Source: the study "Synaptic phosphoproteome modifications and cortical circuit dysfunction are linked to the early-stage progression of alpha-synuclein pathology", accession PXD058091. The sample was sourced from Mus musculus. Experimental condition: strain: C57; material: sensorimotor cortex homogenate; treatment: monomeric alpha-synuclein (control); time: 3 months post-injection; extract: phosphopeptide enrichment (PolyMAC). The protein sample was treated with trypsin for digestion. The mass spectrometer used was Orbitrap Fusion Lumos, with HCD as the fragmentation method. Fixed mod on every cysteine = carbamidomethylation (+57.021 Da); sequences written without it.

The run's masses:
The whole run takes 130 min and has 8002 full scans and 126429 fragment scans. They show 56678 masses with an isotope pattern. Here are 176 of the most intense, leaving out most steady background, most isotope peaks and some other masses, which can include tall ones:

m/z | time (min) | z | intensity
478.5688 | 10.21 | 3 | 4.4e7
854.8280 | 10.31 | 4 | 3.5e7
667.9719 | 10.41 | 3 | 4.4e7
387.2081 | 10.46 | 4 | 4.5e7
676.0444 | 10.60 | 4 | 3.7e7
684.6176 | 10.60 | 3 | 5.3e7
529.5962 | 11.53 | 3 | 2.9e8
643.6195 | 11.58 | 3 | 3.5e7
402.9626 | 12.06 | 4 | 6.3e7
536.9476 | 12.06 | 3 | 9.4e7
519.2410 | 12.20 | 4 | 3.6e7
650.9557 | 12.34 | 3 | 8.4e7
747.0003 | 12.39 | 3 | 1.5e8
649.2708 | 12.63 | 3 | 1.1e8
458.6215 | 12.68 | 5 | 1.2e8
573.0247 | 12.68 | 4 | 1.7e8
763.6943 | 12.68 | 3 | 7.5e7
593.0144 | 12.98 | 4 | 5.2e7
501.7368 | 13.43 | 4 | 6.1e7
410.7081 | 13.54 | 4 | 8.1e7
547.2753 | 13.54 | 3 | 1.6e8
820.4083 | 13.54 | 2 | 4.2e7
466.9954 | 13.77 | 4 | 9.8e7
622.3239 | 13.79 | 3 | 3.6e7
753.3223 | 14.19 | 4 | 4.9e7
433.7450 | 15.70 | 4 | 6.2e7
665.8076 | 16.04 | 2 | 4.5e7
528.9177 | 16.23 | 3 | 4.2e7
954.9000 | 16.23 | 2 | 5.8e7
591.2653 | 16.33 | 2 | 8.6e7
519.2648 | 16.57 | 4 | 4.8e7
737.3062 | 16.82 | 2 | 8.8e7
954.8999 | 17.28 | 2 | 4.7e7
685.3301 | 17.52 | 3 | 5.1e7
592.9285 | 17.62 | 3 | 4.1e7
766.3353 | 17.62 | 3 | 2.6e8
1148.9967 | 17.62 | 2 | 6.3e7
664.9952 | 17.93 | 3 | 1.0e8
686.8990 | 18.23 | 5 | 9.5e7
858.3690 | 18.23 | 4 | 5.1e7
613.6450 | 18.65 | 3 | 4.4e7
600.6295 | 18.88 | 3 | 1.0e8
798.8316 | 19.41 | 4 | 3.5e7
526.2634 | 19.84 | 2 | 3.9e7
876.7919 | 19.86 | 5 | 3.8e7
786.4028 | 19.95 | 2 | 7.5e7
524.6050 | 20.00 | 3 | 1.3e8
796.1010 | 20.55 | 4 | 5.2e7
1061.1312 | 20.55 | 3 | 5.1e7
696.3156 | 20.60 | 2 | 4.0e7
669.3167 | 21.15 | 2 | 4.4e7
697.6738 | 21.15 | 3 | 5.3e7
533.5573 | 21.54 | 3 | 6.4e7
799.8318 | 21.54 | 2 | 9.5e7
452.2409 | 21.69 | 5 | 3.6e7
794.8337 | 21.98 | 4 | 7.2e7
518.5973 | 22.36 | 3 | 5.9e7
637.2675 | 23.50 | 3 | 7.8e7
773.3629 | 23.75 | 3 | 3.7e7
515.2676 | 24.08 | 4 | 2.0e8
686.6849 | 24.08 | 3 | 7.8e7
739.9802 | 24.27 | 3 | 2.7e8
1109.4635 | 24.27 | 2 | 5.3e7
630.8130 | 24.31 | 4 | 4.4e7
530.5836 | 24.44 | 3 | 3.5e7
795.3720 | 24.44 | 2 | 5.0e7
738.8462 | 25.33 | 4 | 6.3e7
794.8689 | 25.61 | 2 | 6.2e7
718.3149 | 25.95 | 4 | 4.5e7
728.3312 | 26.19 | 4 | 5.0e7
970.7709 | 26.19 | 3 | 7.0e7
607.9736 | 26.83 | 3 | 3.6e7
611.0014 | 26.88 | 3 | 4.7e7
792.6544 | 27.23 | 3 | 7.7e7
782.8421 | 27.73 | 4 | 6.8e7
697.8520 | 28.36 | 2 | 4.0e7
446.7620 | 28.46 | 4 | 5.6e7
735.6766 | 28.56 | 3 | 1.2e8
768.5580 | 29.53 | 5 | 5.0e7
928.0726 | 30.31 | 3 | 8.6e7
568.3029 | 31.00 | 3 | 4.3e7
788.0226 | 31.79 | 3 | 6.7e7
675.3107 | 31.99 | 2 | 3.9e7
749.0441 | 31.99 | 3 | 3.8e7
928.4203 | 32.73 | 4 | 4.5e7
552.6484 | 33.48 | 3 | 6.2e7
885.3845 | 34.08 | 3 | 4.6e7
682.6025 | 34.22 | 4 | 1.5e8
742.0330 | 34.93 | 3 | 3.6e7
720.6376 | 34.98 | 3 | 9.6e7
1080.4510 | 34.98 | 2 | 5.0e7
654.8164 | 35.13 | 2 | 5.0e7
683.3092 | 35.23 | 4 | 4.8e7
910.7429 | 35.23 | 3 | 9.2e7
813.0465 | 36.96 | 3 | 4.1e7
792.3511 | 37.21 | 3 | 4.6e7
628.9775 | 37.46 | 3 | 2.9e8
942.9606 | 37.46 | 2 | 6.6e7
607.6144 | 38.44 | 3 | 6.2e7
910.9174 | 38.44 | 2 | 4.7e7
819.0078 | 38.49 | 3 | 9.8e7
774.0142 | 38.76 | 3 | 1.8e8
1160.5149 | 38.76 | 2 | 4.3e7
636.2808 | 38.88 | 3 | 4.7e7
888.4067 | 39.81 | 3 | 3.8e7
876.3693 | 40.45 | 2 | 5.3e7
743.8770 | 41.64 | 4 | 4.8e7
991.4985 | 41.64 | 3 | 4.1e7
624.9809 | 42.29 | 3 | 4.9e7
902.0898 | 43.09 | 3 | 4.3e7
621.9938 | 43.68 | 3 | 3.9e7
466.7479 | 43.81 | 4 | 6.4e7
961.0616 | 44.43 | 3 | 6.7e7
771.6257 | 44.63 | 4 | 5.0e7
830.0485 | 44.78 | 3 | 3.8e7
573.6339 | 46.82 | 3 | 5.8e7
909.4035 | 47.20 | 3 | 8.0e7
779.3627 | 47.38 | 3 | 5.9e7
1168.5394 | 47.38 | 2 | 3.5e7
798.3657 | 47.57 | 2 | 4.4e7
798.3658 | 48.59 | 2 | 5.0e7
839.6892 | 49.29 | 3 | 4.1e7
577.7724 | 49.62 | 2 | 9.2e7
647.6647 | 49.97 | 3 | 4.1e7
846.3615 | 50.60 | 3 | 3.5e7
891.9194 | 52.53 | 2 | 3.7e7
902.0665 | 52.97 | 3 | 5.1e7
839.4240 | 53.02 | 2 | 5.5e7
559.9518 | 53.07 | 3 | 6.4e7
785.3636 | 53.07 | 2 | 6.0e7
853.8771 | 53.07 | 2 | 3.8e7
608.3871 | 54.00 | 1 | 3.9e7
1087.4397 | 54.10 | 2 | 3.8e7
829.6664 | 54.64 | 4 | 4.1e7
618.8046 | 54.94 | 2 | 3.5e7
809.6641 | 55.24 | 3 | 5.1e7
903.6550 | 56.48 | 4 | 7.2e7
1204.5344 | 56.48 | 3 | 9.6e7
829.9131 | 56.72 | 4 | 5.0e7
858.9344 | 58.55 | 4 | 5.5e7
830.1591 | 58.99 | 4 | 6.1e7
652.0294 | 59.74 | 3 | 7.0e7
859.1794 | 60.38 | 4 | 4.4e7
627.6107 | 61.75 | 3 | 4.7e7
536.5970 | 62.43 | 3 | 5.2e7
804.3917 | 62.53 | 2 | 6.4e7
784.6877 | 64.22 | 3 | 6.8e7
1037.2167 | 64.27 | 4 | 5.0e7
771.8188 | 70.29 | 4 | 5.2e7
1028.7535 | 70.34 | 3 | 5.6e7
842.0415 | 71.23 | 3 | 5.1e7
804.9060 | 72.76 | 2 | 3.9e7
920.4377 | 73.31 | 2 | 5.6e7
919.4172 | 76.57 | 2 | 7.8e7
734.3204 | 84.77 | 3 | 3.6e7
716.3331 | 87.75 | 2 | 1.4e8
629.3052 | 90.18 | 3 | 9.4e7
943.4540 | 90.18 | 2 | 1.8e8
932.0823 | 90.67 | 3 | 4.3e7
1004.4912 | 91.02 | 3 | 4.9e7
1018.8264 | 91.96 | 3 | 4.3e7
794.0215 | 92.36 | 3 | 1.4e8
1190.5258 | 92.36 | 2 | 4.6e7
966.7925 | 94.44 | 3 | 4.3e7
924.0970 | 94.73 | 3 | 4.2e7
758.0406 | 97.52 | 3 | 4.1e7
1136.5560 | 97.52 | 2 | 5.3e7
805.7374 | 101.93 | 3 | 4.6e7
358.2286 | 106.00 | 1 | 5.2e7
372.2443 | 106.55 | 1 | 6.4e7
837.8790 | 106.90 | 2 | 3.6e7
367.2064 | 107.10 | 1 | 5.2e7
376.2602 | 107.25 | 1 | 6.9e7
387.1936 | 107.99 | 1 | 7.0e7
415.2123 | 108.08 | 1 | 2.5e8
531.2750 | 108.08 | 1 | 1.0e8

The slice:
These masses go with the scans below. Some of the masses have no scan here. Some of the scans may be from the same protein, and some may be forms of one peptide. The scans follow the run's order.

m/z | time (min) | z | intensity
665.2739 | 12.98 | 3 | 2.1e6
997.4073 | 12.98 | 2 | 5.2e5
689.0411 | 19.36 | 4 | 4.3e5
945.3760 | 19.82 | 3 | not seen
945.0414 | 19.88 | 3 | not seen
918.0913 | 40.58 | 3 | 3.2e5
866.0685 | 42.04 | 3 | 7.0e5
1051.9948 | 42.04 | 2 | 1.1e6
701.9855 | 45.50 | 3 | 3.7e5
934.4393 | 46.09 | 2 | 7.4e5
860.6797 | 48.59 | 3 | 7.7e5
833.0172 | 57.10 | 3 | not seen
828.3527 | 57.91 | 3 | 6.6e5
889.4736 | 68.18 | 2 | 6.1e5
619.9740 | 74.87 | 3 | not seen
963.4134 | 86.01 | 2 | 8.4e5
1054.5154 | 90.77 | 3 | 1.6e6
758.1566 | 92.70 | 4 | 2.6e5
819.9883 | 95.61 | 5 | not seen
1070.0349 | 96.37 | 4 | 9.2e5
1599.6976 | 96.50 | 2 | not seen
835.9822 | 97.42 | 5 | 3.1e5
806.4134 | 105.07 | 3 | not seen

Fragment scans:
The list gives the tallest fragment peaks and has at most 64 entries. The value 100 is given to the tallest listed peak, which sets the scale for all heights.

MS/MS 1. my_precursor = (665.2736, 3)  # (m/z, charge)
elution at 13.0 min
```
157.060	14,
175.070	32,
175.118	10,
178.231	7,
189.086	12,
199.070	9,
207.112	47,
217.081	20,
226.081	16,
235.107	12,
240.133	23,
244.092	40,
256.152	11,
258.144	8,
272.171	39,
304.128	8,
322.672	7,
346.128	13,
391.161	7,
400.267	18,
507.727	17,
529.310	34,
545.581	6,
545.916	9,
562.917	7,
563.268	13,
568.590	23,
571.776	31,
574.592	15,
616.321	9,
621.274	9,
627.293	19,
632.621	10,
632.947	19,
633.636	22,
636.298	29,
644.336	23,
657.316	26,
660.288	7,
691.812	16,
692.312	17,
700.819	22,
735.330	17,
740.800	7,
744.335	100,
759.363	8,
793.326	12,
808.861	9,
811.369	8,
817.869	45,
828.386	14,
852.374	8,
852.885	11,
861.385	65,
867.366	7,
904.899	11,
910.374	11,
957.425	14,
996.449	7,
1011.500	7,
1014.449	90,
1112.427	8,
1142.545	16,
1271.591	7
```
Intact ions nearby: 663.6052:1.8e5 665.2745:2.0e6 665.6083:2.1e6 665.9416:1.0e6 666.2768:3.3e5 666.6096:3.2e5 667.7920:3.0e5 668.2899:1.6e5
Ranking:
1) SSSFSEEKGES[Phospho]DDEKPR (99%)
Ion assignments:
- 744.335: y_13-98^2+
- 1014.449: y_9-98
- 861.385: y_15-98^2+
- 207.112: int SF-28
- 817.869: y_14-98^2+
- 244.092: b_3-18
- 272.171: y_2
- 529.310: y_4
- 175.070: b_2
- 571.776: y_10-98^2+
- 636.298: y_11-98^2+
- 644.336: y_5
- 240.133: int EK-18
- 700.819: y_12-98^2+
- 217.081: int SE
- 400.267: y_3
- 507.727: y_9-98^2+
- 1142.545: y_10-98
- 157.060: b_2-18
- 957.425: y_8-98
- 828.386: y_7-98
- 235.107: int SF
- 793.326: y_13^2+
- 189.086: int SE-28
- 256.152: y_4-18^2+
- 904.899: y_16-98^2+
- 910.374: y_15^2+
- 175.118: y_1
- 199.070: int SE-18
- 759.363: y_6
- 258.144: int EK
- 1112.427: y_9
- 322.672: y_5^2+
- 391.161: b_4-18
- 1271.591: y_11-98
- 740.800: y_12-18^2+

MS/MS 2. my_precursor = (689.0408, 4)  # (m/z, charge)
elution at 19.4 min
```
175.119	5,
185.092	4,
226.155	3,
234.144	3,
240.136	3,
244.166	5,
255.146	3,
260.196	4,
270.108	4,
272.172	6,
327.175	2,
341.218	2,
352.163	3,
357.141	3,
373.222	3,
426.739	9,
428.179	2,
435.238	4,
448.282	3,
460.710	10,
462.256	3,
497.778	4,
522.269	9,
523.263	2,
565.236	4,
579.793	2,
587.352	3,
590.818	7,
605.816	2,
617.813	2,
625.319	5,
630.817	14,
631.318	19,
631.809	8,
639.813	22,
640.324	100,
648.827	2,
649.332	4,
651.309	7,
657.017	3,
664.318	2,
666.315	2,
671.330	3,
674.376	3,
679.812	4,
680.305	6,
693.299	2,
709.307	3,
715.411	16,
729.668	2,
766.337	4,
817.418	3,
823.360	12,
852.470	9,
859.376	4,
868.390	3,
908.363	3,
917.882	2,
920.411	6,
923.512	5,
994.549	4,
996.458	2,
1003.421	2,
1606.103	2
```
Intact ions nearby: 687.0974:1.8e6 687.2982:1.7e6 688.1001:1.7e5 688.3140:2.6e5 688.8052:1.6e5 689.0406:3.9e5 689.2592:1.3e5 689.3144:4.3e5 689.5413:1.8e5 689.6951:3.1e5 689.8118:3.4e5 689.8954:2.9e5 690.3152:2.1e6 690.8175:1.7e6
Ranking:
1) VDHKDVGTEPRSDDDS[Phospho]PGDESYPR (70%)
2) VDHKDVGTEPRS[Phospho]DDDSPGDESYPR (15%)
Ion assignments for the leading candidate:
- 823.360: y_7
- 460.710: y_8^2+
- 522.269: y_4
- 651.309: y_5
- 920.411: y_8
- 272.172: y_2
- 175.119: y_1
- 766.337: y_6
- 435.238: y_3
- 352.163: b_3
- 908.363: b_16-18^2+
- 255.146: y_2-17
- 868.390: b_16-98^2+
- 617.813: b_11^2+

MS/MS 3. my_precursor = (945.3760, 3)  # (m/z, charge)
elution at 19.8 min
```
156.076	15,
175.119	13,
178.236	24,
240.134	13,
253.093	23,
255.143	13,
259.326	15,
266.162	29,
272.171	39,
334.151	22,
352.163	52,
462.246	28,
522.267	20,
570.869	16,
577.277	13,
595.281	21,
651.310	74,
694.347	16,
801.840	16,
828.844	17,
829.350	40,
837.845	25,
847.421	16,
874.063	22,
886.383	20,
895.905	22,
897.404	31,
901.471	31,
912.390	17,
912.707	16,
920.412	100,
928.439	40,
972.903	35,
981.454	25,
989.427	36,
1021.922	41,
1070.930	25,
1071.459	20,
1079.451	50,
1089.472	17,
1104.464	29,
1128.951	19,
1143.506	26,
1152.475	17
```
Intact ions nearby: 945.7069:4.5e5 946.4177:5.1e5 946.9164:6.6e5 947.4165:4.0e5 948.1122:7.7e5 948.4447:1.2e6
Ranking:
1) VDHKDVGTEPRS[Phospho]DDDS[Phospho]PGDESYPR picked at isotope +1 (55%)
2) VDHKDVGT[Phospho]EPRSDDDS[Phospho]PGDESYPR picked at isotope +1 (35%)
Ion assignments for the leading candidate:
- 920.412: y_8
- 651.310: y_5
- 352.163: b_3
- 272.171: y_2
- 989.427: y_9-98
- 1104.464: y_10-98
- 266.162: int HK
- 462.246: b_4-18
- 1070.930: y_19-98^2+
- 981.454: b_9
- 253.093: int DH
- 334.151: b_3-18
- 595.281: b_5
- 522.267: y_4
- 694.347: b_6
- 255.143: y_2-17
- 175.119: y_1
- 577.277: b_5-18

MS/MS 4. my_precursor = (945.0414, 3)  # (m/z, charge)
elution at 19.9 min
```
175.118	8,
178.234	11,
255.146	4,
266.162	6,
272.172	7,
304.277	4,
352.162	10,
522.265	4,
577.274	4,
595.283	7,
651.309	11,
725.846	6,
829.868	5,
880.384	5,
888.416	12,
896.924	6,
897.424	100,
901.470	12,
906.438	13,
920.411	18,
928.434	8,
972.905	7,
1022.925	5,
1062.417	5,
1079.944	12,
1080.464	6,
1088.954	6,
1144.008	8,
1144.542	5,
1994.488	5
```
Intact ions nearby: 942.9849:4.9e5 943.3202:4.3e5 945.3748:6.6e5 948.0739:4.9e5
Ranking:
1) VDHKDVGTEPRS[Phospho]DDDS[Phospho]PGDESYPR (55%)
2) VDHKDVGT[Phospho]EPRSDDDS[Phospho]PGDESYPR (30%)
3) VDHKDVGT[Phospho]EPRS[Phospho]DDDSPGDESYPR (5%)
Ion assignments for the leading candidate:
- 920.411: y_8
- 651.309: y_5
- 352.162: b_3
- 175.118: y_1
- 272.172: y_2
- 595.283: b_5
- 522.265: y_4
- 577.274: b_5-18
- 255.146: y_2-17

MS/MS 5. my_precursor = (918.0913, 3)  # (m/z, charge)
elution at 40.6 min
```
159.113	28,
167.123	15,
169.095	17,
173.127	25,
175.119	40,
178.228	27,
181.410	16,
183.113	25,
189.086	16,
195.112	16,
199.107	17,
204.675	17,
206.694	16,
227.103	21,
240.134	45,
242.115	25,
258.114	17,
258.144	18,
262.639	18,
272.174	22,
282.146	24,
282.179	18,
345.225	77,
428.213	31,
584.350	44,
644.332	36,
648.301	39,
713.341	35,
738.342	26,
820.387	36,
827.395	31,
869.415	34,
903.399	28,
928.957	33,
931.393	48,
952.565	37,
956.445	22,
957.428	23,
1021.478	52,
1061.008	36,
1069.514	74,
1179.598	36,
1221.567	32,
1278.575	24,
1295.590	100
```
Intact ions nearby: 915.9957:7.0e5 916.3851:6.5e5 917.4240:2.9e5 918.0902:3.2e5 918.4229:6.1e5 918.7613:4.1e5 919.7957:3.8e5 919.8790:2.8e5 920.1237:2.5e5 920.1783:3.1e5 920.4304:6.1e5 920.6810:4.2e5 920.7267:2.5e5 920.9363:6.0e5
Ranking:
1) ISHTS[Phospho]PDIPLSTQPGGQENCAHAVR (50%)
2) IS[Phospho]HTSPDIPLSTQPGGQENCAHAVR (20%)
3) ISHTSPDIPLS[Phospho]TQPGGQENCAHAVR (10%)
4) ISHT[Phospho]SPDIPLSTQPGGQENCAHAVR (5%)
Ion assignments for the leading candidate:
- 1295.590: y_12
- 345.225: y_3
- 931.393: b_8
- 175.119: y_1
- 648.301: y_12^2+
- 827.395: y_7
- 903.399: a_8
- 183.113: b_2-18
- 173.127: a_2
- 1278.575: y_12-17
- 956.445: y_8

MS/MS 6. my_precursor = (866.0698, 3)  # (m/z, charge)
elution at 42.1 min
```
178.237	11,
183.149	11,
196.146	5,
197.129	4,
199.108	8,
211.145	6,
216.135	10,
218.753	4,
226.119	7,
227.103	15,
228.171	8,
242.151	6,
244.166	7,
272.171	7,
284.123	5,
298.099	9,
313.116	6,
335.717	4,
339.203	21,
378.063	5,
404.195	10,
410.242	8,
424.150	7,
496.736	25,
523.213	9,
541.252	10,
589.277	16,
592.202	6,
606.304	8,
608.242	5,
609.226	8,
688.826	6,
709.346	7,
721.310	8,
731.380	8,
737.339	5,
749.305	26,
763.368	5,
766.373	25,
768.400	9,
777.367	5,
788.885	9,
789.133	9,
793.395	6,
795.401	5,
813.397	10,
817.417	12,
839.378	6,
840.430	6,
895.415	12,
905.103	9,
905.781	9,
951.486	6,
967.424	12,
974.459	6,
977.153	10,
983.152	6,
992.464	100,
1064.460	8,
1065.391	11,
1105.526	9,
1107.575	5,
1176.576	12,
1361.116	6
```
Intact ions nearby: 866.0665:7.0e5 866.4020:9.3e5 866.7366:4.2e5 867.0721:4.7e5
Ranking:
1) QDS[Phospho]QGQKTEPLQALPEGPAHCPK (70%)
2) QDSQGQKT[Phospho]EPLQALPEGPAHCPK (20%)
Ion assignments for the leading candidate:
- 992.464: y_9
- 496.736: y_9^2+
- 766.373: y_7
- 339.203: int PLQ
- 589.277: int PEGPAH
- 895.415: y_8
- 1176.576: y_11
- 1065.391: b_9-17
- 541.252: y_4
- 813.397: y_15-18^2+
- 404.195: y_3
- 1105.526: y_10
- 410.242: int PLQA
- 226.119: int GPA
- 709.346: y_6
- 244.166: y_2
- 974.459: y_9-18
- 313.116: b_3-98
- 284.123: int PEG

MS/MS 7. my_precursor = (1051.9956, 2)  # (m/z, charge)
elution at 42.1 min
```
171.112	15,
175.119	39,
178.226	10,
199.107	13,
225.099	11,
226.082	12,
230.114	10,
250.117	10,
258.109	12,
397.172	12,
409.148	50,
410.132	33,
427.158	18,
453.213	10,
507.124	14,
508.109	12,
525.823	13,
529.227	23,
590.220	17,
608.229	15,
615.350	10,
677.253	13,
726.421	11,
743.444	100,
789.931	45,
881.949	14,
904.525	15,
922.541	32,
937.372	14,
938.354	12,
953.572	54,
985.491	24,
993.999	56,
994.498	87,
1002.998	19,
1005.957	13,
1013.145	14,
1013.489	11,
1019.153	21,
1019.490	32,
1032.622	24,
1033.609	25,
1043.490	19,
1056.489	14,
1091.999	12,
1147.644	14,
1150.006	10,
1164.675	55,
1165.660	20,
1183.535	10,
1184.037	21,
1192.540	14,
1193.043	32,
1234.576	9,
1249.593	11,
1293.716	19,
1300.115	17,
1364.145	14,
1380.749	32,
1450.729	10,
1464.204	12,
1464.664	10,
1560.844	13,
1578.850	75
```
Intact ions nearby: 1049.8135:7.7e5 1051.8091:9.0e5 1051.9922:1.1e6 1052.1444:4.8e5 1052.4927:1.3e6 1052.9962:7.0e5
Ranking:
1) QNS[Phospho]DPTSENPPLPTRIEK (90%)
Ion assignments:
- 743.444: y_6
- 1578.850: y_14
- 1164.675: y_10
- 953.572: y_8
- 789.931: y_14^2+
- 1380.749: y_12
- 1033.609: y_9-17
- 1032.622: y_9-18
- 529.227: int PTSEN
- 1293.716: y_11
- 1043.490: parent-17^2+
- 1002.998: parent-98^2+
- 427.158: b_4-98
- 171.112: int PT-28
- 507.124: b_4-18
- 881.949: y_16-98^2+
- 1147.644: y_10-17
- 1560.844: y_14-18
- 525.823: y_9^2+
- 199.107: int PT
- 508.109: b_4-17
- 226.082: b_2-17
- 726.421: y_6-17
- 225.099: b_2-18

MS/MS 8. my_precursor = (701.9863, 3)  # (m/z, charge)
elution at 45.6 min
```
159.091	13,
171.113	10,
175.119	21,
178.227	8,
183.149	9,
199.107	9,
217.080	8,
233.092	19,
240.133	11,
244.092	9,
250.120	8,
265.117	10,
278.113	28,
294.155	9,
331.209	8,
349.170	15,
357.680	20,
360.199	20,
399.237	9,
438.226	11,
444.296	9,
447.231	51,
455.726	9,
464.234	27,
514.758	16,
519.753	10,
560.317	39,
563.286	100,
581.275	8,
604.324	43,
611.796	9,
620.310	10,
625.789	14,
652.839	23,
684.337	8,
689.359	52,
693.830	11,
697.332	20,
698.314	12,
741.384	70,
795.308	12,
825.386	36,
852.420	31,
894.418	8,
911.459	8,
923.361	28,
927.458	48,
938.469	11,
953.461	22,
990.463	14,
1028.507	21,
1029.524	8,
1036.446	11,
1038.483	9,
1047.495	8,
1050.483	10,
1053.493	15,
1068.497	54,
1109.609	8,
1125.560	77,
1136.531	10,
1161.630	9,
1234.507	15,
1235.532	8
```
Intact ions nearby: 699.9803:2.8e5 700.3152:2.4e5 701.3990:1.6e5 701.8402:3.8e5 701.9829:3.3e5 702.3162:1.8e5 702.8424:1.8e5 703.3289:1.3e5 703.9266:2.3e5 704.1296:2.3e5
Ranking:
1) RIEGS[Phospho]GDQIDTYELSGGAR (99%)
Ion assignments:
- 1068.497: y_10
- 689.359: y_7
- 447.231: y_5
- 560.317: y_6
- 825.386: b_8-98
- 852.420: y_8
- 923.361: b_8
- 953.461: y_9
- 175.119: y_1
- 360.199: y_4
- 697.332: b_7-98
- 349.170: b_7-98^2+
- 1053.493: b_10-98
- 1234.507: b_11-18
- 795.308: b_7
- 938.469: b_9-98
- 1036.446: b_9
- 1050.483: y_10-18
- 399.237: b_3
Probably co-isolated: YNPTWHCIVGR (2+), giving b_2 278.113, y_3 331.209, y_4 444.296, y_5 604.324, y_6 741.384, y_7 927.458, y_8 1028.507, y_9 1125.560

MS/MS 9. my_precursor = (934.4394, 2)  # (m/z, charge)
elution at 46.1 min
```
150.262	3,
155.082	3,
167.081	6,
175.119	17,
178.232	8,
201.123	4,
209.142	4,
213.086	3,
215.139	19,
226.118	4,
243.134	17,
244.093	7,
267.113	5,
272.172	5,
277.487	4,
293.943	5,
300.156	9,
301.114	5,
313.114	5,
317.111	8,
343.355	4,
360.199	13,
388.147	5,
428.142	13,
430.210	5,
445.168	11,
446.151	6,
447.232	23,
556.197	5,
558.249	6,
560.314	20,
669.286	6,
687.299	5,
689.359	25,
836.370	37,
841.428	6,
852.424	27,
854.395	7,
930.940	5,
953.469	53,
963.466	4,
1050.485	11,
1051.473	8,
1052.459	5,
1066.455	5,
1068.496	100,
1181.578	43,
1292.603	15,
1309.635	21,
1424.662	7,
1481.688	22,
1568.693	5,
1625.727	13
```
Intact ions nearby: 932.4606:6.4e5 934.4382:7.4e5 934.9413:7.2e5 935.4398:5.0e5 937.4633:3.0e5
Relative to scan 8, the neutral mass is about 236.07 Da lighter. The peaks in common include scan 8's y_1, y_4, y_5, y_6, y_7, y_8, y_9 and y_10. Moved by the same mass: that scan's b_8 to 687.299 (b_7 here).
Ranking:
1) IEGSGDQIDTYELSGGAR (99%)
Ion assignments:
- 1068.496: y_10
- 953.469: y_9
- 1181.578: y_11
- 852.424: y_8
- 689.359: y_7
- 447.232: y_5
- 1481.688: y_14
- 1309.635: y_12
- 560.314: y_6
- 215.139: a_2
- 243.134: b_2
- 175.119: y_1
- 1292.603: y_12-17
- 1625.727: y_16
- 360.199: y_4
- 1050.485: y_10-18
- 300.156: b_3
- 317.111: int GSGD
- 1051.473: y_10-17
- 1424.662: y_13
- 244.093: int DQ
- 669.286: b_7-18
- 388.147: int SGDQ
- 687.299: b_7
- 301.114: int GDQ
- 430.210: y_5-17
- 201.123: int LS

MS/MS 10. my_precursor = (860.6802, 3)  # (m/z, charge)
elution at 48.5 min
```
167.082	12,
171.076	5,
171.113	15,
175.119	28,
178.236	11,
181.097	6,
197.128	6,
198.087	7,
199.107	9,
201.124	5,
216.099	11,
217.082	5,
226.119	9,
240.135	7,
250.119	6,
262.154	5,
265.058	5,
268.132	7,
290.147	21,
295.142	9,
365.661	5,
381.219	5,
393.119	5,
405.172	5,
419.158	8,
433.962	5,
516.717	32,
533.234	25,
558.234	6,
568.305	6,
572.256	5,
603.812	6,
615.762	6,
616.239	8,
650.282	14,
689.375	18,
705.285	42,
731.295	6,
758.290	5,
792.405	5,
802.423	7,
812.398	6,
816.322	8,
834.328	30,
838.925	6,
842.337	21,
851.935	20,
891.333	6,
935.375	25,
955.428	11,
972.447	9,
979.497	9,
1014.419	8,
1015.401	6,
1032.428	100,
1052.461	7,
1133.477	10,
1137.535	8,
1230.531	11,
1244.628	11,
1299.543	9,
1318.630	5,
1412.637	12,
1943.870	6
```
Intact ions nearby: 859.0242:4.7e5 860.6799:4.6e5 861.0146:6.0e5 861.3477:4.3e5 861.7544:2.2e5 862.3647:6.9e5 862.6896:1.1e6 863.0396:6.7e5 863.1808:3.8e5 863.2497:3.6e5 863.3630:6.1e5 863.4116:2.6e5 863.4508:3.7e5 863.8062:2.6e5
Ranking:
1) QSYGES[Phospho]PQLLS[Phospho]PTPTEGDQDDR (99%)
Ion assignments:
- 1032.428: y_9
- 705.285: y_6
- 516.717: y_9^2+
- 834.328: y_7
- 175.119: y_1
- 533.234: y_4
- 935.375: y_8
- 290.147: y_2
- 171.113: int PT-28
- 650.282: y_12-98^2+
- 1412.637: y_13-98
- 1230.531: y_11
- 216.099: b_2
- 1133.477: y_10
- 972.447: b_9-98
- 226.119: int PQ
- 199.107: int PT
- 1299.543: y_12-98
- 419.158: b_4-17
- 816.322: y_7-18
- 1014.419: y_9-18
- 198.087: b_2-18
- 1052.461: y_19-98^2+
- 181.097: int PT-18
- 615.762: y_11^2+
- 558.234: y_10-18^2+
- 731.295: b_7-98
- 1015.401: y_9-17
- 393.119: int S[Phospho]PQ
- 265.058: int S[Phospho]P
- 405.172: y_3

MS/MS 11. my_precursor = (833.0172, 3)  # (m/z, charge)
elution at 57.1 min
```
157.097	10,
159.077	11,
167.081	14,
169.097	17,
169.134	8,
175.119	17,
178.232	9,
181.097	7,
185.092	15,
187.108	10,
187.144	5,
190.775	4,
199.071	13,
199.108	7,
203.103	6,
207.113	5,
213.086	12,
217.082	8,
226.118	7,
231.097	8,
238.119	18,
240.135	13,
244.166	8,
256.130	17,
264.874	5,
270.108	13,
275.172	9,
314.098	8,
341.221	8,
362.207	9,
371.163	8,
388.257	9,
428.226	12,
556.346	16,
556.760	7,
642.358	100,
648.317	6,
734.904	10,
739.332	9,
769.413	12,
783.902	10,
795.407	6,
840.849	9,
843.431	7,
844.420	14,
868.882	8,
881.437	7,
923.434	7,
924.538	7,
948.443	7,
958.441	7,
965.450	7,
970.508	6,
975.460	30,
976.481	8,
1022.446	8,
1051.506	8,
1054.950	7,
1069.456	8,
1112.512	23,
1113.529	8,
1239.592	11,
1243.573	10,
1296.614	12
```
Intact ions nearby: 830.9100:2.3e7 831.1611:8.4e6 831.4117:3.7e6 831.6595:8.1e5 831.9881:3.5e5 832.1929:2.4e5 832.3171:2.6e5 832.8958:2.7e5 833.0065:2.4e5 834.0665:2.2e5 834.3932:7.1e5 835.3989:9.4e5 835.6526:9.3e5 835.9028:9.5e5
Ranking:
1) ASETEENGSDSFMHSMDPQLER (90%)
Ion assignments:
- 642.358: y_5
- 975.460: y_8
- 1112.512: y_9
- 175.119: y_1
- 270.108: b_3-18
- 159.077: b_2
- 1243.573: y_10
- 739.332: y_12^2+
- 868.882: y_15^2+
- 371.163: b_4-18
- 556.760: y_9^2+
- 1054.950: y_18^2+
- 958.441: y_8-17

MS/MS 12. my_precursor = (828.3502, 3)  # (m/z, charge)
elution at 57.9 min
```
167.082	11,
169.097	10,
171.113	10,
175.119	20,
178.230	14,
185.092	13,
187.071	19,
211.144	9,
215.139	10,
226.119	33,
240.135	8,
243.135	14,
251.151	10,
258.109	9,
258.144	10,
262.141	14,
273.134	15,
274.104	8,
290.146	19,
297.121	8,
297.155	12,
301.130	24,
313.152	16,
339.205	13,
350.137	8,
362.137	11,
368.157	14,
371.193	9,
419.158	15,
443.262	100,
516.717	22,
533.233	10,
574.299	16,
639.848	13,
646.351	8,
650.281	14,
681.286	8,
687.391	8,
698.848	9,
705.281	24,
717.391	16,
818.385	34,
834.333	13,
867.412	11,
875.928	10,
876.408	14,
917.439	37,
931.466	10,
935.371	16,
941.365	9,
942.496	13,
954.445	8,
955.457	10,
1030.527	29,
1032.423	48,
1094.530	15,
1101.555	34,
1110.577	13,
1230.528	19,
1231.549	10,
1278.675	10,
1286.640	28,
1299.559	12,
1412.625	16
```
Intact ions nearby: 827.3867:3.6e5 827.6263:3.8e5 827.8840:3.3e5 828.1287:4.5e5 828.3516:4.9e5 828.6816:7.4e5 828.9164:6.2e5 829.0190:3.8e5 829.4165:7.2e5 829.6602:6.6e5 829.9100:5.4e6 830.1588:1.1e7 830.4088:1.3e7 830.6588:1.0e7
Relative to scan 10, this peptide measures about 96.99 Da lighter. Recurring here: scan 10's y_2, y_4, y_6, y_7, y_8, y_9, y_9^2+ and y_11.
Ranking:
1) [Gln->pyro-Glu]-QSYGESPQLLS[Phospho]PTPTEGDQDDR (95%)
Ion assignments:
- 1032.423: y_9
- 705.281: y_6
- 516.717: y_9^2+
- 175.119: y_1
- 290.146: y_2
- 1230.528: y_11
- 1412.625: y_13-98
- 935.371: y_8
- 313.152: int SPQ
- 419.158: b_4
- 650.281: y_12-98^2+
- 834.333: y_7
- 339.205: int PQL
- 1299.559: y_12-98
- 362.137: b_3
- 533.233: y_4
- 274.104: int GES
- 350.137: int YGE
Probably co-isolated: LEQGQAIDDLMPAQK (2+), giving b_2 243.135, b_3 371.193, y_4 443.262, y_5 574.299, y_6 687.391, y_8 917.439, y_9 1030.527, y_12 1286.640

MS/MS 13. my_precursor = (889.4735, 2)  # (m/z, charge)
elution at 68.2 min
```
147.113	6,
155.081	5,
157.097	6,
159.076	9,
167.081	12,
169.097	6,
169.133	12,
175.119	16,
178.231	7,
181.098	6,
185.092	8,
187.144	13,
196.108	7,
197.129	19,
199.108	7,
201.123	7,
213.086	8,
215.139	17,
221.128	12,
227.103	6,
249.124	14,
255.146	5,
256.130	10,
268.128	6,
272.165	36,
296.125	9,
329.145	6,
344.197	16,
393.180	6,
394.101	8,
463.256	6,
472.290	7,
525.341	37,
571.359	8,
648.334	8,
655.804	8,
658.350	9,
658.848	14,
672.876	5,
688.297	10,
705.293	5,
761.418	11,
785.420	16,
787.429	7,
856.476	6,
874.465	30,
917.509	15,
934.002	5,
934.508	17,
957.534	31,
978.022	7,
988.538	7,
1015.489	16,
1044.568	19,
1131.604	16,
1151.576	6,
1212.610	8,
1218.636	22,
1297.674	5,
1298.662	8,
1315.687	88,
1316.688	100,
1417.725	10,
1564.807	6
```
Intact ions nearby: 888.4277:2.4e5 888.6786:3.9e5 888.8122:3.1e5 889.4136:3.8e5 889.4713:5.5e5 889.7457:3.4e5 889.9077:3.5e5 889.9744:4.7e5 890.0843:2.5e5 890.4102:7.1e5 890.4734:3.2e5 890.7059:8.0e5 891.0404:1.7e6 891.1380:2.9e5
Ranking:
1) ITFTPSSGISSEVTVPR (99%)
Ion assignments:
- 1316.688: y_13 isotope
- 1315.687: y_13
- 874.465: y_8
- 1218.636: y_12
- 1044.568: y_10
- 197.129: b_2-18
- 215.139: b_2
- 344.197: b_3-18
- 175.119: y_1
- 1131.604: y_11
- 658.848: y_13^2+ isotope
- 187.144: a_2
- 658.350: y_13^2+
- 571.359: y_5
- 1298.662: y_13-17
- 787.429: y_7
- 472.290: y_4
- 463.256: b_4
- 329.145: int PSSG
- 255.146: y_2-17
- 1297.674: y_13-18

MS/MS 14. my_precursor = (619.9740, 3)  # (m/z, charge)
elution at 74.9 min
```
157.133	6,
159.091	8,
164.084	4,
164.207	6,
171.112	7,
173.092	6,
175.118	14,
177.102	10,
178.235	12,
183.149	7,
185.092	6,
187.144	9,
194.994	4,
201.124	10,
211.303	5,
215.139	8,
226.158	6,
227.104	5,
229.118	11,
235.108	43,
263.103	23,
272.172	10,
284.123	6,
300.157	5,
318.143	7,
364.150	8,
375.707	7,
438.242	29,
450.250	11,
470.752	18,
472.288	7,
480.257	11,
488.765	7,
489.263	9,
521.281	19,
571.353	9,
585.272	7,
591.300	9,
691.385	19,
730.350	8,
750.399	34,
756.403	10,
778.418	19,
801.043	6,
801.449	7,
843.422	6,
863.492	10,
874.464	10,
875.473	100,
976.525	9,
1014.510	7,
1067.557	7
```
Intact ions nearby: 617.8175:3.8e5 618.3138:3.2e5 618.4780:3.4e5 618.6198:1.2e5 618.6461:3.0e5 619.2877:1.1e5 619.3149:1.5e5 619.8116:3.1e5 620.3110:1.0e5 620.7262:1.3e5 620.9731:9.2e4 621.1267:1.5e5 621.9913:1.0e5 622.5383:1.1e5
Relative to scan 13, this peptide measures about 79.97 Da heavier. The peaks in common include that scan's b_2, y_1, y_4, y_5 and y_8.
Ranking:
1) ITFT[Phospho]PSSGISSEVTVPR (55%)
2) ITFTPS[Phospho]SGISSEVTVPR (15%)
3) ITFTPSS[Phospho]GISSEVTVPR (10%)
Ion assignments for the leading candidate:
- 175.118: y_1
- 874.464: y_8
- 272.172: y_2
- 187.144: a_2
- 571.353: y_5
- 215.139: b_2
- 472.288: y_4

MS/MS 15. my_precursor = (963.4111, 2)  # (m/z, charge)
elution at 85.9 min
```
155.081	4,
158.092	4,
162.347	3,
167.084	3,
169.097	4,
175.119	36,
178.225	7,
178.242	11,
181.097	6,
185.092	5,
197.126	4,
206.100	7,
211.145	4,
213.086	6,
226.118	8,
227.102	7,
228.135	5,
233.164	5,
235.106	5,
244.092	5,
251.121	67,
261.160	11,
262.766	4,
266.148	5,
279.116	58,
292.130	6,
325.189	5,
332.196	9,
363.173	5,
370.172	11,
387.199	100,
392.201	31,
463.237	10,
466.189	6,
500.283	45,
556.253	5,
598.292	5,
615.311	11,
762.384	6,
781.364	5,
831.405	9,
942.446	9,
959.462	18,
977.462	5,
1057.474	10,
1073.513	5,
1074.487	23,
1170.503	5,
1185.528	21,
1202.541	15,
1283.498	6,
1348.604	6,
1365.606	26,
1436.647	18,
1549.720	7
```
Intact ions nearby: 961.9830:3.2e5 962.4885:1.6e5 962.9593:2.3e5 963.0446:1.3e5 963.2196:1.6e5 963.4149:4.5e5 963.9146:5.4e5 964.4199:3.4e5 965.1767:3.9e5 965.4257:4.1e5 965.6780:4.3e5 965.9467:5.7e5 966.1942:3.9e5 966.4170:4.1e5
Ranking:
1) MFLAYQDQS[Phospho]FDIPDR (99%)
Ion assignments:
- 387.199: y_3
- 251.121: a_2
- 279.116: b_2
- 500.283: y_4
- 175.119: y_1
- 392.201: b_3
- 1365.606: y_11-98
- 1074.487: y_9-98
- 959.462: y_8-98
- 1436.647: y_12-98
- 1202.541: y_10-98
- 261.160: int FL
- 615.311: y_5
- 370.172: y_3-17
- 463.237: b_4
- 831.405: y_7-98
- 332.196: int FLA
- 1549.720: y_13-98
- 213.086: int PD
- 762.384: y_6
- 292.130: int YQ
- 1283.498: y_10-17
- 244.092: int QD
- 235.106: int AY
- 185.092: int PD-28
- 233.164: int FL-28
- 211.145: int IP
- 158.092: y_1-17

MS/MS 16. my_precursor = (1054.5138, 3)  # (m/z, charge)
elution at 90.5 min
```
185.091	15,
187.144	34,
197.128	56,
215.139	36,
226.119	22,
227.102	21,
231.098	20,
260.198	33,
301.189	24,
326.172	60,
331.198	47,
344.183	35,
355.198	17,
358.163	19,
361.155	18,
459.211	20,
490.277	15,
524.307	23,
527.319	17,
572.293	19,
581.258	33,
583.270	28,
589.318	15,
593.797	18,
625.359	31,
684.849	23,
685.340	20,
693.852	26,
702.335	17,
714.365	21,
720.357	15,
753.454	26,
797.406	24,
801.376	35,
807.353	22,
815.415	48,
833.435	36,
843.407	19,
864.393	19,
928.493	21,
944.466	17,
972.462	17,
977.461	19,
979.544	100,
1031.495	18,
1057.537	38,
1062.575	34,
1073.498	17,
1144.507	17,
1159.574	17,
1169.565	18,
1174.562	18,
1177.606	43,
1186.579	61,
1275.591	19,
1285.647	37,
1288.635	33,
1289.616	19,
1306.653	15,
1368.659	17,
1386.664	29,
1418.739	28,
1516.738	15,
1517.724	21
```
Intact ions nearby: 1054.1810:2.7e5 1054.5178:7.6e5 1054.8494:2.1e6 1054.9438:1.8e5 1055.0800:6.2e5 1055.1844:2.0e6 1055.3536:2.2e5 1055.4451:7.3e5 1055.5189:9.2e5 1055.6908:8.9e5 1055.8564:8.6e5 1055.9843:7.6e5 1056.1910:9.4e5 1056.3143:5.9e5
Ranking:
1) ITELDKDLEEVTMQLQDT[Phospho]PEKTTYIK (99%)
Ion assignments:
- 979.544: y_8
- 1186.579: b_10
- 326.172: b_3-18
- 197.128: b_2-18
- 815.415: b_7
- 331.198: int KTT
- 1177.606: y_10-98
- 1057.537: b_9
- 1285.647: b_11
- 215.139: b_2
- 344.183: b_3
- 187.144: a_2
- 1062.575: y_9-98
- 260.198: y_2
- 625.359: y_5
- 1418.739: y_12-98
- 753.454: y_6
- 693.852: b_12^2+
- 797.406: b_7-18
- 524.307: y_4
- 684.849: b_12-18^2+
- 227.102: int PE
- 928.493: b_8
- 1517.724: b_13
- 231.098: int TE
- 459.211: int TELD
- 685.340: b_12-17^2+
- 358.163: int ELD
- 572.293: b_5
- 1275.591: y_10
- 1169.565: b_10-17
- 361.155: int TMQ
- 593.797: b_10^2+
- 355.198: int PEK
- 702.335: y_11^2+
- 490.277: y_8^2+
- 1516.738: y_12
- 720.357: int PEKTTY
- 589.318: y_10-98^2+

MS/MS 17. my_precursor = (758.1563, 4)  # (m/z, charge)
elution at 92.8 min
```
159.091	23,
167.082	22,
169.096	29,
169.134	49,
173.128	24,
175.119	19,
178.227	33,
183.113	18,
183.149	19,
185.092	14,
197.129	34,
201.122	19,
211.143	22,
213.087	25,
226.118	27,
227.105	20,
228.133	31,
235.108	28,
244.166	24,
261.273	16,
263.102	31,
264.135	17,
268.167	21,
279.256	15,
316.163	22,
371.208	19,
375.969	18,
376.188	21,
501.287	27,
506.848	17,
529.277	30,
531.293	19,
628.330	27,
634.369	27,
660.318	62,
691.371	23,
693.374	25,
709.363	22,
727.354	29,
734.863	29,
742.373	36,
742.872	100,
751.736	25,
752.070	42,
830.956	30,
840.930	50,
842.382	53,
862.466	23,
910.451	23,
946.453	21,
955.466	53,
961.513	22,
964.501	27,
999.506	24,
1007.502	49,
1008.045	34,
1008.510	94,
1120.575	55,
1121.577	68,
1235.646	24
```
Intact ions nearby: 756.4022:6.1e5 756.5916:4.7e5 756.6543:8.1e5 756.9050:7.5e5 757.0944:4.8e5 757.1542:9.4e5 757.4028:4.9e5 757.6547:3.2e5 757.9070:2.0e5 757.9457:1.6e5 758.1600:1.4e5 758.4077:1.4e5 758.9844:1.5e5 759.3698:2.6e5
Ranking: none found

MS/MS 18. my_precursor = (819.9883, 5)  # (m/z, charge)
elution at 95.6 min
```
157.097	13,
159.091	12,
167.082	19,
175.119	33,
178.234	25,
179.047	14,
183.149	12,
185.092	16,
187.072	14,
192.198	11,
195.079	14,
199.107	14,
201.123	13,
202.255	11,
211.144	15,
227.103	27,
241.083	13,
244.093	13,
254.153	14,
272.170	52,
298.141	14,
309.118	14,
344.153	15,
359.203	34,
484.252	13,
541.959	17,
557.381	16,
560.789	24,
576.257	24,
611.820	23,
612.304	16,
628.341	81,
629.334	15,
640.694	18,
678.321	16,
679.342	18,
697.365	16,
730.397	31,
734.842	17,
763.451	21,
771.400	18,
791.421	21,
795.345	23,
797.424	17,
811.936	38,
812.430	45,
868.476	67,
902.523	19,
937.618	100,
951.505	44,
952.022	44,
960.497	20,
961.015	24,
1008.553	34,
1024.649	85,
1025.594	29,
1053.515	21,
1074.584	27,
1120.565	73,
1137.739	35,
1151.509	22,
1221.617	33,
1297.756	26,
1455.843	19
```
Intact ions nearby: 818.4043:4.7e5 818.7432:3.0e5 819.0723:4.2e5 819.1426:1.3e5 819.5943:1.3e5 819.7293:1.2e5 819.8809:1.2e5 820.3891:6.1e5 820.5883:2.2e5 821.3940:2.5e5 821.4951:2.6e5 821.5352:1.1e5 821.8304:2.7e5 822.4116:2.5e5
Ranking:
1) RLS[Phospho]LQLPILHHAYLPSIGGVDASCVS[Phospho]PCVS[Phospho]PTASPR (50%)
2) RLS[Phospho]LQLPILHHAYLPS[Phospho]IGGVDASCVSPCVS[Phospho]PTASPR (15%)
3) RLS[Phospho]LQLPILHHAYLPSIGGVDAS[Phospho]CVSPCVS[Phospho]PTASPR (10%)
Ion assignments for the leading candidate:
- 628.341: y_6
- 868.476: b_14^2+
- 272.170: y_2
- 812.430: b_13^2+ isotope
- 952.022: b_16-17^2+
- 951.505: b_16-18^2+
- 811.936: b_13^2+
- 359.203: y_3
- 1008.553: b_17-17^2+
- 175.119: y_1
- 730.397: b_12^2+
- 576.257: y_10^2+
- 795.345: y_7
- 1151.509: y_10
- 791.421: b_6
- 1053.515: y_10-98
- 960.497: b_16^2+
- 678.321: b_5
- 697.365: y_7-98

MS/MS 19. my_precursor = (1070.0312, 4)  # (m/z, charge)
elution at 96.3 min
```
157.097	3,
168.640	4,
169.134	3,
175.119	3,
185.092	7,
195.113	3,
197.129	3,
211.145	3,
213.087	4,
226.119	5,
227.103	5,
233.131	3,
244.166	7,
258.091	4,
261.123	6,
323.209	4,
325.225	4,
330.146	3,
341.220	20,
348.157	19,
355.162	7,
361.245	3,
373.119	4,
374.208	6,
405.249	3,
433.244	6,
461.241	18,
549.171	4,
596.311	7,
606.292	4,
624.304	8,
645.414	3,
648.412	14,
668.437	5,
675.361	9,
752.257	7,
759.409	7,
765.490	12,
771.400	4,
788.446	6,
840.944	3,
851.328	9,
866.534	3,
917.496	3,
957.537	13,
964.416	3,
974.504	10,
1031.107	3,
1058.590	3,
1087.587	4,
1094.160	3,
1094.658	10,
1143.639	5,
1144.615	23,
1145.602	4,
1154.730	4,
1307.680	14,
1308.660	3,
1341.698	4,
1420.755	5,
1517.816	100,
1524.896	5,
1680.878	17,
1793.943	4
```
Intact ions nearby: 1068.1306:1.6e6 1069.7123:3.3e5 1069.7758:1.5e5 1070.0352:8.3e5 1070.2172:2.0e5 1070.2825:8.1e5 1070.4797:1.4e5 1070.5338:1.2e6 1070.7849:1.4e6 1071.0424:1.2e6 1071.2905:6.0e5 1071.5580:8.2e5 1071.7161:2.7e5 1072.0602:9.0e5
Ranking:
1) SQS[Phospho]PS[Phospho]PPPLPEDLEKAPVVLQPEQIVSEEETPPPLLTK picked at isotope +1 (25%)
2) S[Phospho]QSPS[Phospho]PPPLPEDLEKAPVVLQPEQIVSEEETPPPLLTK picked at isotope +1 (10%)
3) SQS[Phospho]PSPPPLPEDLEKAPVVLQPEQIVS[Phospho]EEETPPPLLTK picked at isotope +1 (5%)
4) S[Phospho]QS[Phospho]PSPPPLPEDLEKAPVVLQPEQIVSEEETPPPLLTK picked at isotope +1 (5%)
Ion assignments for the leading candidate:
- 1680.878: y_15
- 765.490: y_7
- 668.437: y_6
- 549.171: b_5-98
- 840.944: y_15^2+
- 361.245: y_3
- 866.534: y_8

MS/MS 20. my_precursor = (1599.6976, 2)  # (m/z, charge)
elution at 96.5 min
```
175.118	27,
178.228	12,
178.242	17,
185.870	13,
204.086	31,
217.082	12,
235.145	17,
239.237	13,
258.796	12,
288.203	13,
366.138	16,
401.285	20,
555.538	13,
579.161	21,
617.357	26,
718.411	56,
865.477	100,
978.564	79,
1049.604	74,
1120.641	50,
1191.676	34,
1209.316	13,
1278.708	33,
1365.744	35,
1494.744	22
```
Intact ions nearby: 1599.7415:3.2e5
Ranking:
1) VYQTS[Phospho]PTDEDEEDDESSAAALFTSELLR (65%)
2) VYQT[Phospho]SPTDEDEEDDESSAAALFTSELLR (15%)
3) VYQTSPT[Phospho]DEDEEDDESSAAALFTSELLR (10%)
Ion assignments for the leading candidate:
- 865.477: y_7
- 978.564: y_8
- 1049.604: y_9
- 718.411: y_6
- 1120.641: y_10
- 1365.744: y_13
- 1191.676: y_11
- 1278.708: y_12
- 175.118: y_1
- 617.357: y_5
- 401.285: y_3
- 235.145: a_2
- 288.203: y_2
- 217.082: int TD

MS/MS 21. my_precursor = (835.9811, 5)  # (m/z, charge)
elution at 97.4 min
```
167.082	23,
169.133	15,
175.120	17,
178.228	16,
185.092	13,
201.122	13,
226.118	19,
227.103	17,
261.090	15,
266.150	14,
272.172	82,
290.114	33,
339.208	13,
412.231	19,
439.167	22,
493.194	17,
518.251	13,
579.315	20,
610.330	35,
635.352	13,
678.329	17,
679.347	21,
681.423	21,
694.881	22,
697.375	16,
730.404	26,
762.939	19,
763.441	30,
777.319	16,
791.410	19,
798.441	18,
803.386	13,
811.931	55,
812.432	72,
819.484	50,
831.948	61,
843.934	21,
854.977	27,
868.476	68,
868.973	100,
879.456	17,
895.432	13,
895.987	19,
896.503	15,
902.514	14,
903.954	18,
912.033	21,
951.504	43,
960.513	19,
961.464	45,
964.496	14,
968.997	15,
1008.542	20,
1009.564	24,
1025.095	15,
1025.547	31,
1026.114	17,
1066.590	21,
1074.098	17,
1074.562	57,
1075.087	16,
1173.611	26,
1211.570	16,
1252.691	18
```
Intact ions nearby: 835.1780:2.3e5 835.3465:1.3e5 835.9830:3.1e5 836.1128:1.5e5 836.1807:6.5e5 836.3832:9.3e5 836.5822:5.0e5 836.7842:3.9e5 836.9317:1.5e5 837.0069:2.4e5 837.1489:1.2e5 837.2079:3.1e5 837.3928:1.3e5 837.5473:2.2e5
Ranking:
1) RLS[Phospho]LQLPILHHAYLPSIGGVDASCVS[Phospho]PCVS[Phospho]PTAS[Phospho]PR (75%)
2) RLS[Phospho]LQLPILHHAYLPSIGGVDAS[Phospho]CVSPCVS[Phospho]PTAS[Phospho]PR (10%)
Ion assignments for the leading candidate:
- 868.973: b_14^2+ isotope
- 272.172: y_2
- 812.432: b_13^2+ isotope
- 868.476: b_14^2+
- 811.931: b_13^2+
- 819.484: b_14-98^2+
- 951.504: b_16-18^2+
- 610.330: y_6-98
- 763.441: b_13-98^2+ isotope
- 730.404: b_12^2+
- 439.167: y_3
- 694.881: b_11^2+
- 681.423: b_12-98^2+
- 579.315: b_14^3+
- 1008.542: b_17-17^2+
- 412.231: y_4-98
- 762.939: b_13-98^2+
- 960.513: b_16^2+
- 791.410: b_6
- 678.329: b_5
- 1074.098: b_19^2+
- 175.120: y_1
- 777.319: y_7-98
- 697.375: b_18^3+
- 1025.095: b_19-98^2+
- 339.208: b_3-98

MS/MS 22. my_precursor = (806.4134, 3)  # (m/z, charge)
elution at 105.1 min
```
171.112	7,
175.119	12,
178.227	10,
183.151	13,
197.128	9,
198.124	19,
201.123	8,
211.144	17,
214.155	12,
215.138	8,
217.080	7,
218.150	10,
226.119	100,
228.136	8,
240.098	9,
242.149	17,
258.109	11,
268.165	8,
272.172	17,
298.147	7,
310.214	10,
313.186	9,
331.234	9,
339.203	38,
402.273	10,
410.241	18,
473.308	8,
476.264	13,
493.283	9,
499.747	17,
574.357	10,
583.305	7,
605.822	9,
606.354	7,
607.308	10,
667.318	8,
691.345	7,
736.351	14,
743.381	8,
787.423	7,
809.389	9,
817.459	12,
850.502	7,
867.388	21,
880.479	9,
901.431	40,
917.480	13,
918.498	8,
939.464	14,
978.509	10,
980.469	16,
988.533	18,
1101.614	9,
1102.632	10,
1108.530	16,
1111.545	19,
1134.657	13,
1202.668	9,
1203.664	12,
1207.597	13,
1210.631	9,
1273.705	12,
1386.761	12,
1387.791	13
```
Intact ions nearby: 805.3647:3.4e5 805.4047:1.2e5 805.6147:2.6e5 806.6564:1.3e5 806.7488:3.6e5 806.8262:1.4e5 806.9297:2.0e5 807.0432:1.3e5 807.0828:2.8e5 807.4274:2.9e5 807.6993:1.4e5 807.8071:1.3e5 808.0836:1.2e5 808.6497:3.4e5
Ranking:
1) RQS[Phospho]PAPALPIVVQLMEMGFPR (99%)
Ion assignments:
- 901.431: b_8
- 867.388: y_7
- 272.172: y_2
- 499.747: b_9^2+
- 1108.530: y_9
- 980.469: y_8
- 736.351: y_6
- 1207.597: y_10
- 476.264: y_4
- 175.119: y_1
- 310.214: int PIV
- 607.308: y_5
- 605.822: b_11^2+
- 1210.631: b_11

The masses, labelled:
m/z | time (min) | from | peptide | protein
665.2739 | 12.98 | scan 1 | SSSFSEEKGES[Phospho]DDEKPR | Acin1
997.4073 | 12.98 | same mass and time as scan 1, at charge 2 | SSSFSEEKGES[Phospho]DDEKPR | Acin1
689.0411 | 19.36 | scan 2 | VDHKDVGTEPRSDDDS[Phospho]PGDESYPR (site uncertain) | Lyst
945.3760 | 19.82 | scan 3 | VDHKDVGTEPRS[Phospho]DDDS[Phospho]PGDESYPR picked at isotope +1 (site uncertain) | Lyst
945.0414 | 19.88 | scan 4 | VDHKDVGTEPRS[Phospho]DDDS[Phospho]PGDESYPR (site uncertain) | Lyst
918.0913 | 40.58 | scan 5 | ISHTS[Phospho]PDIPLSTQPGGQENCAHAVR (site uncertain) | Syt9
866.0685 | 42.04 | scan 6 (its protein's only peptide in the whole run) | QDS[Phospho]QGQKTEPLQALPEGPAHCPK (site uncertain) | Disp2 (rests on one peptide)
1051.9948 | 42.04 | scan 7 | QNS[Phospho]DPTSENPPLPTRIEK | Tnik
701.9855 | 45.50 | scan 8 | RIEGS[Phospho]GDQIDTYELSGGAR | Dnm1
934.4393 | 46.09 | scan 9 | IEGSGDQIDTYELSGGAR | Dnm1
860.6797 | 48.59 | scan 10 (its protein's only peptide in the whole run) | QSYGES[Phospho]PQLLS[Phospho]PTPTEGDQDDR | Ablim2 (or a close relative) (rests on one peptide)
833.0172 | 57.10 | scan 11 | ASETEENGSDSFMHSMDPQLER | Dnm1
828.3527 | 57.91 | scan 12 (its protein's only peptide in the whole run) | [Gln->pyro-Glu]-QSYGESPQLLS[Phospho]PTPTEGDQDDR | Ablim2 (or a close relative) (rests on one peptide)
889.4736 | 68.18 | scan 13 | ITFTPSSGISSEVTVPR | Tnr
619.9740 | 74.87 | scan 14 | ITFT[Phospho]PSSGISSEVTVPR (site uncertain) | Tnr
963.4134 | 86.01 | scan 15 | MFLAYQDQS[Phospho]FDIPDR | Lyst
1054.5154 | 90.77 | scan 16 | ITELDKDLEEVTMQLQDT[Phospho]PEKTTYIK | Gabbr2
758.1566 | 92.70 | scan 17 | unlabelled | -
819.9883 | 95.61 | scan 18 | RLS[Phospho]LQLPILHHAYLPSIGGVDASCVS[Phospho]PCVS[Phospho]PTASPR (only a guess) | Gabbr2, if the peptide is right
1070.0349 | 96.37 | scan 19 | SQS[Phospho]PS[Phospho]PPPLPEDLEKAPVVLQPEQIVSEEETPPPLLTK picked at isotope +1 (only a guess) | Acin1, if the peptide is right
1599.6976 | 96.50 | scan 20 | VYQTS[Phospho]PTDEDEEDDESSAAALFTSELLR (site uncertain) | Tnik
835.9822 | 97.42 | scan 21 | RLS[Phospho]LQLPILHHAYLPSIGGVDASCVS[Phospho]PCVS[Phospho]PTAS[Phospho]PR (site uncertain) | Gabbr2
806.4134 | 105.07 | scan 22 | RQS[Phospho]PAPALPIVVQLMEMGFPR | Herc2

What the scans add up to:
- Scans 2, 3, 4 and 15: 2 peptides of Lysosomal-trafficking regulator (Lyst, P97412). These scans cover residues 2192-2215 and 3243-3257 of its 3788 residues.
- Scans 7 and 20: 2 peptides of Traf2 and NCK-interacting protein kinase (Tnik, P83510). These scans cover residues 609-626 and 944-971 of its 1323 residues.
- Scans 8, 9 and 11: 3 peptides of Dynamin-1 (Dnm1, P39053). These scans cover residues 343-361 and 636-657 of its 867 residues.
- Scans 16 and 21: 2 peptides of Gamma-aminobutyric acid type B receptor subunit 2 (Gabbr2, Q80T41). These scans cover residues 801-826 and 890-925 of its 940 residues. Scan 18 may belong here too.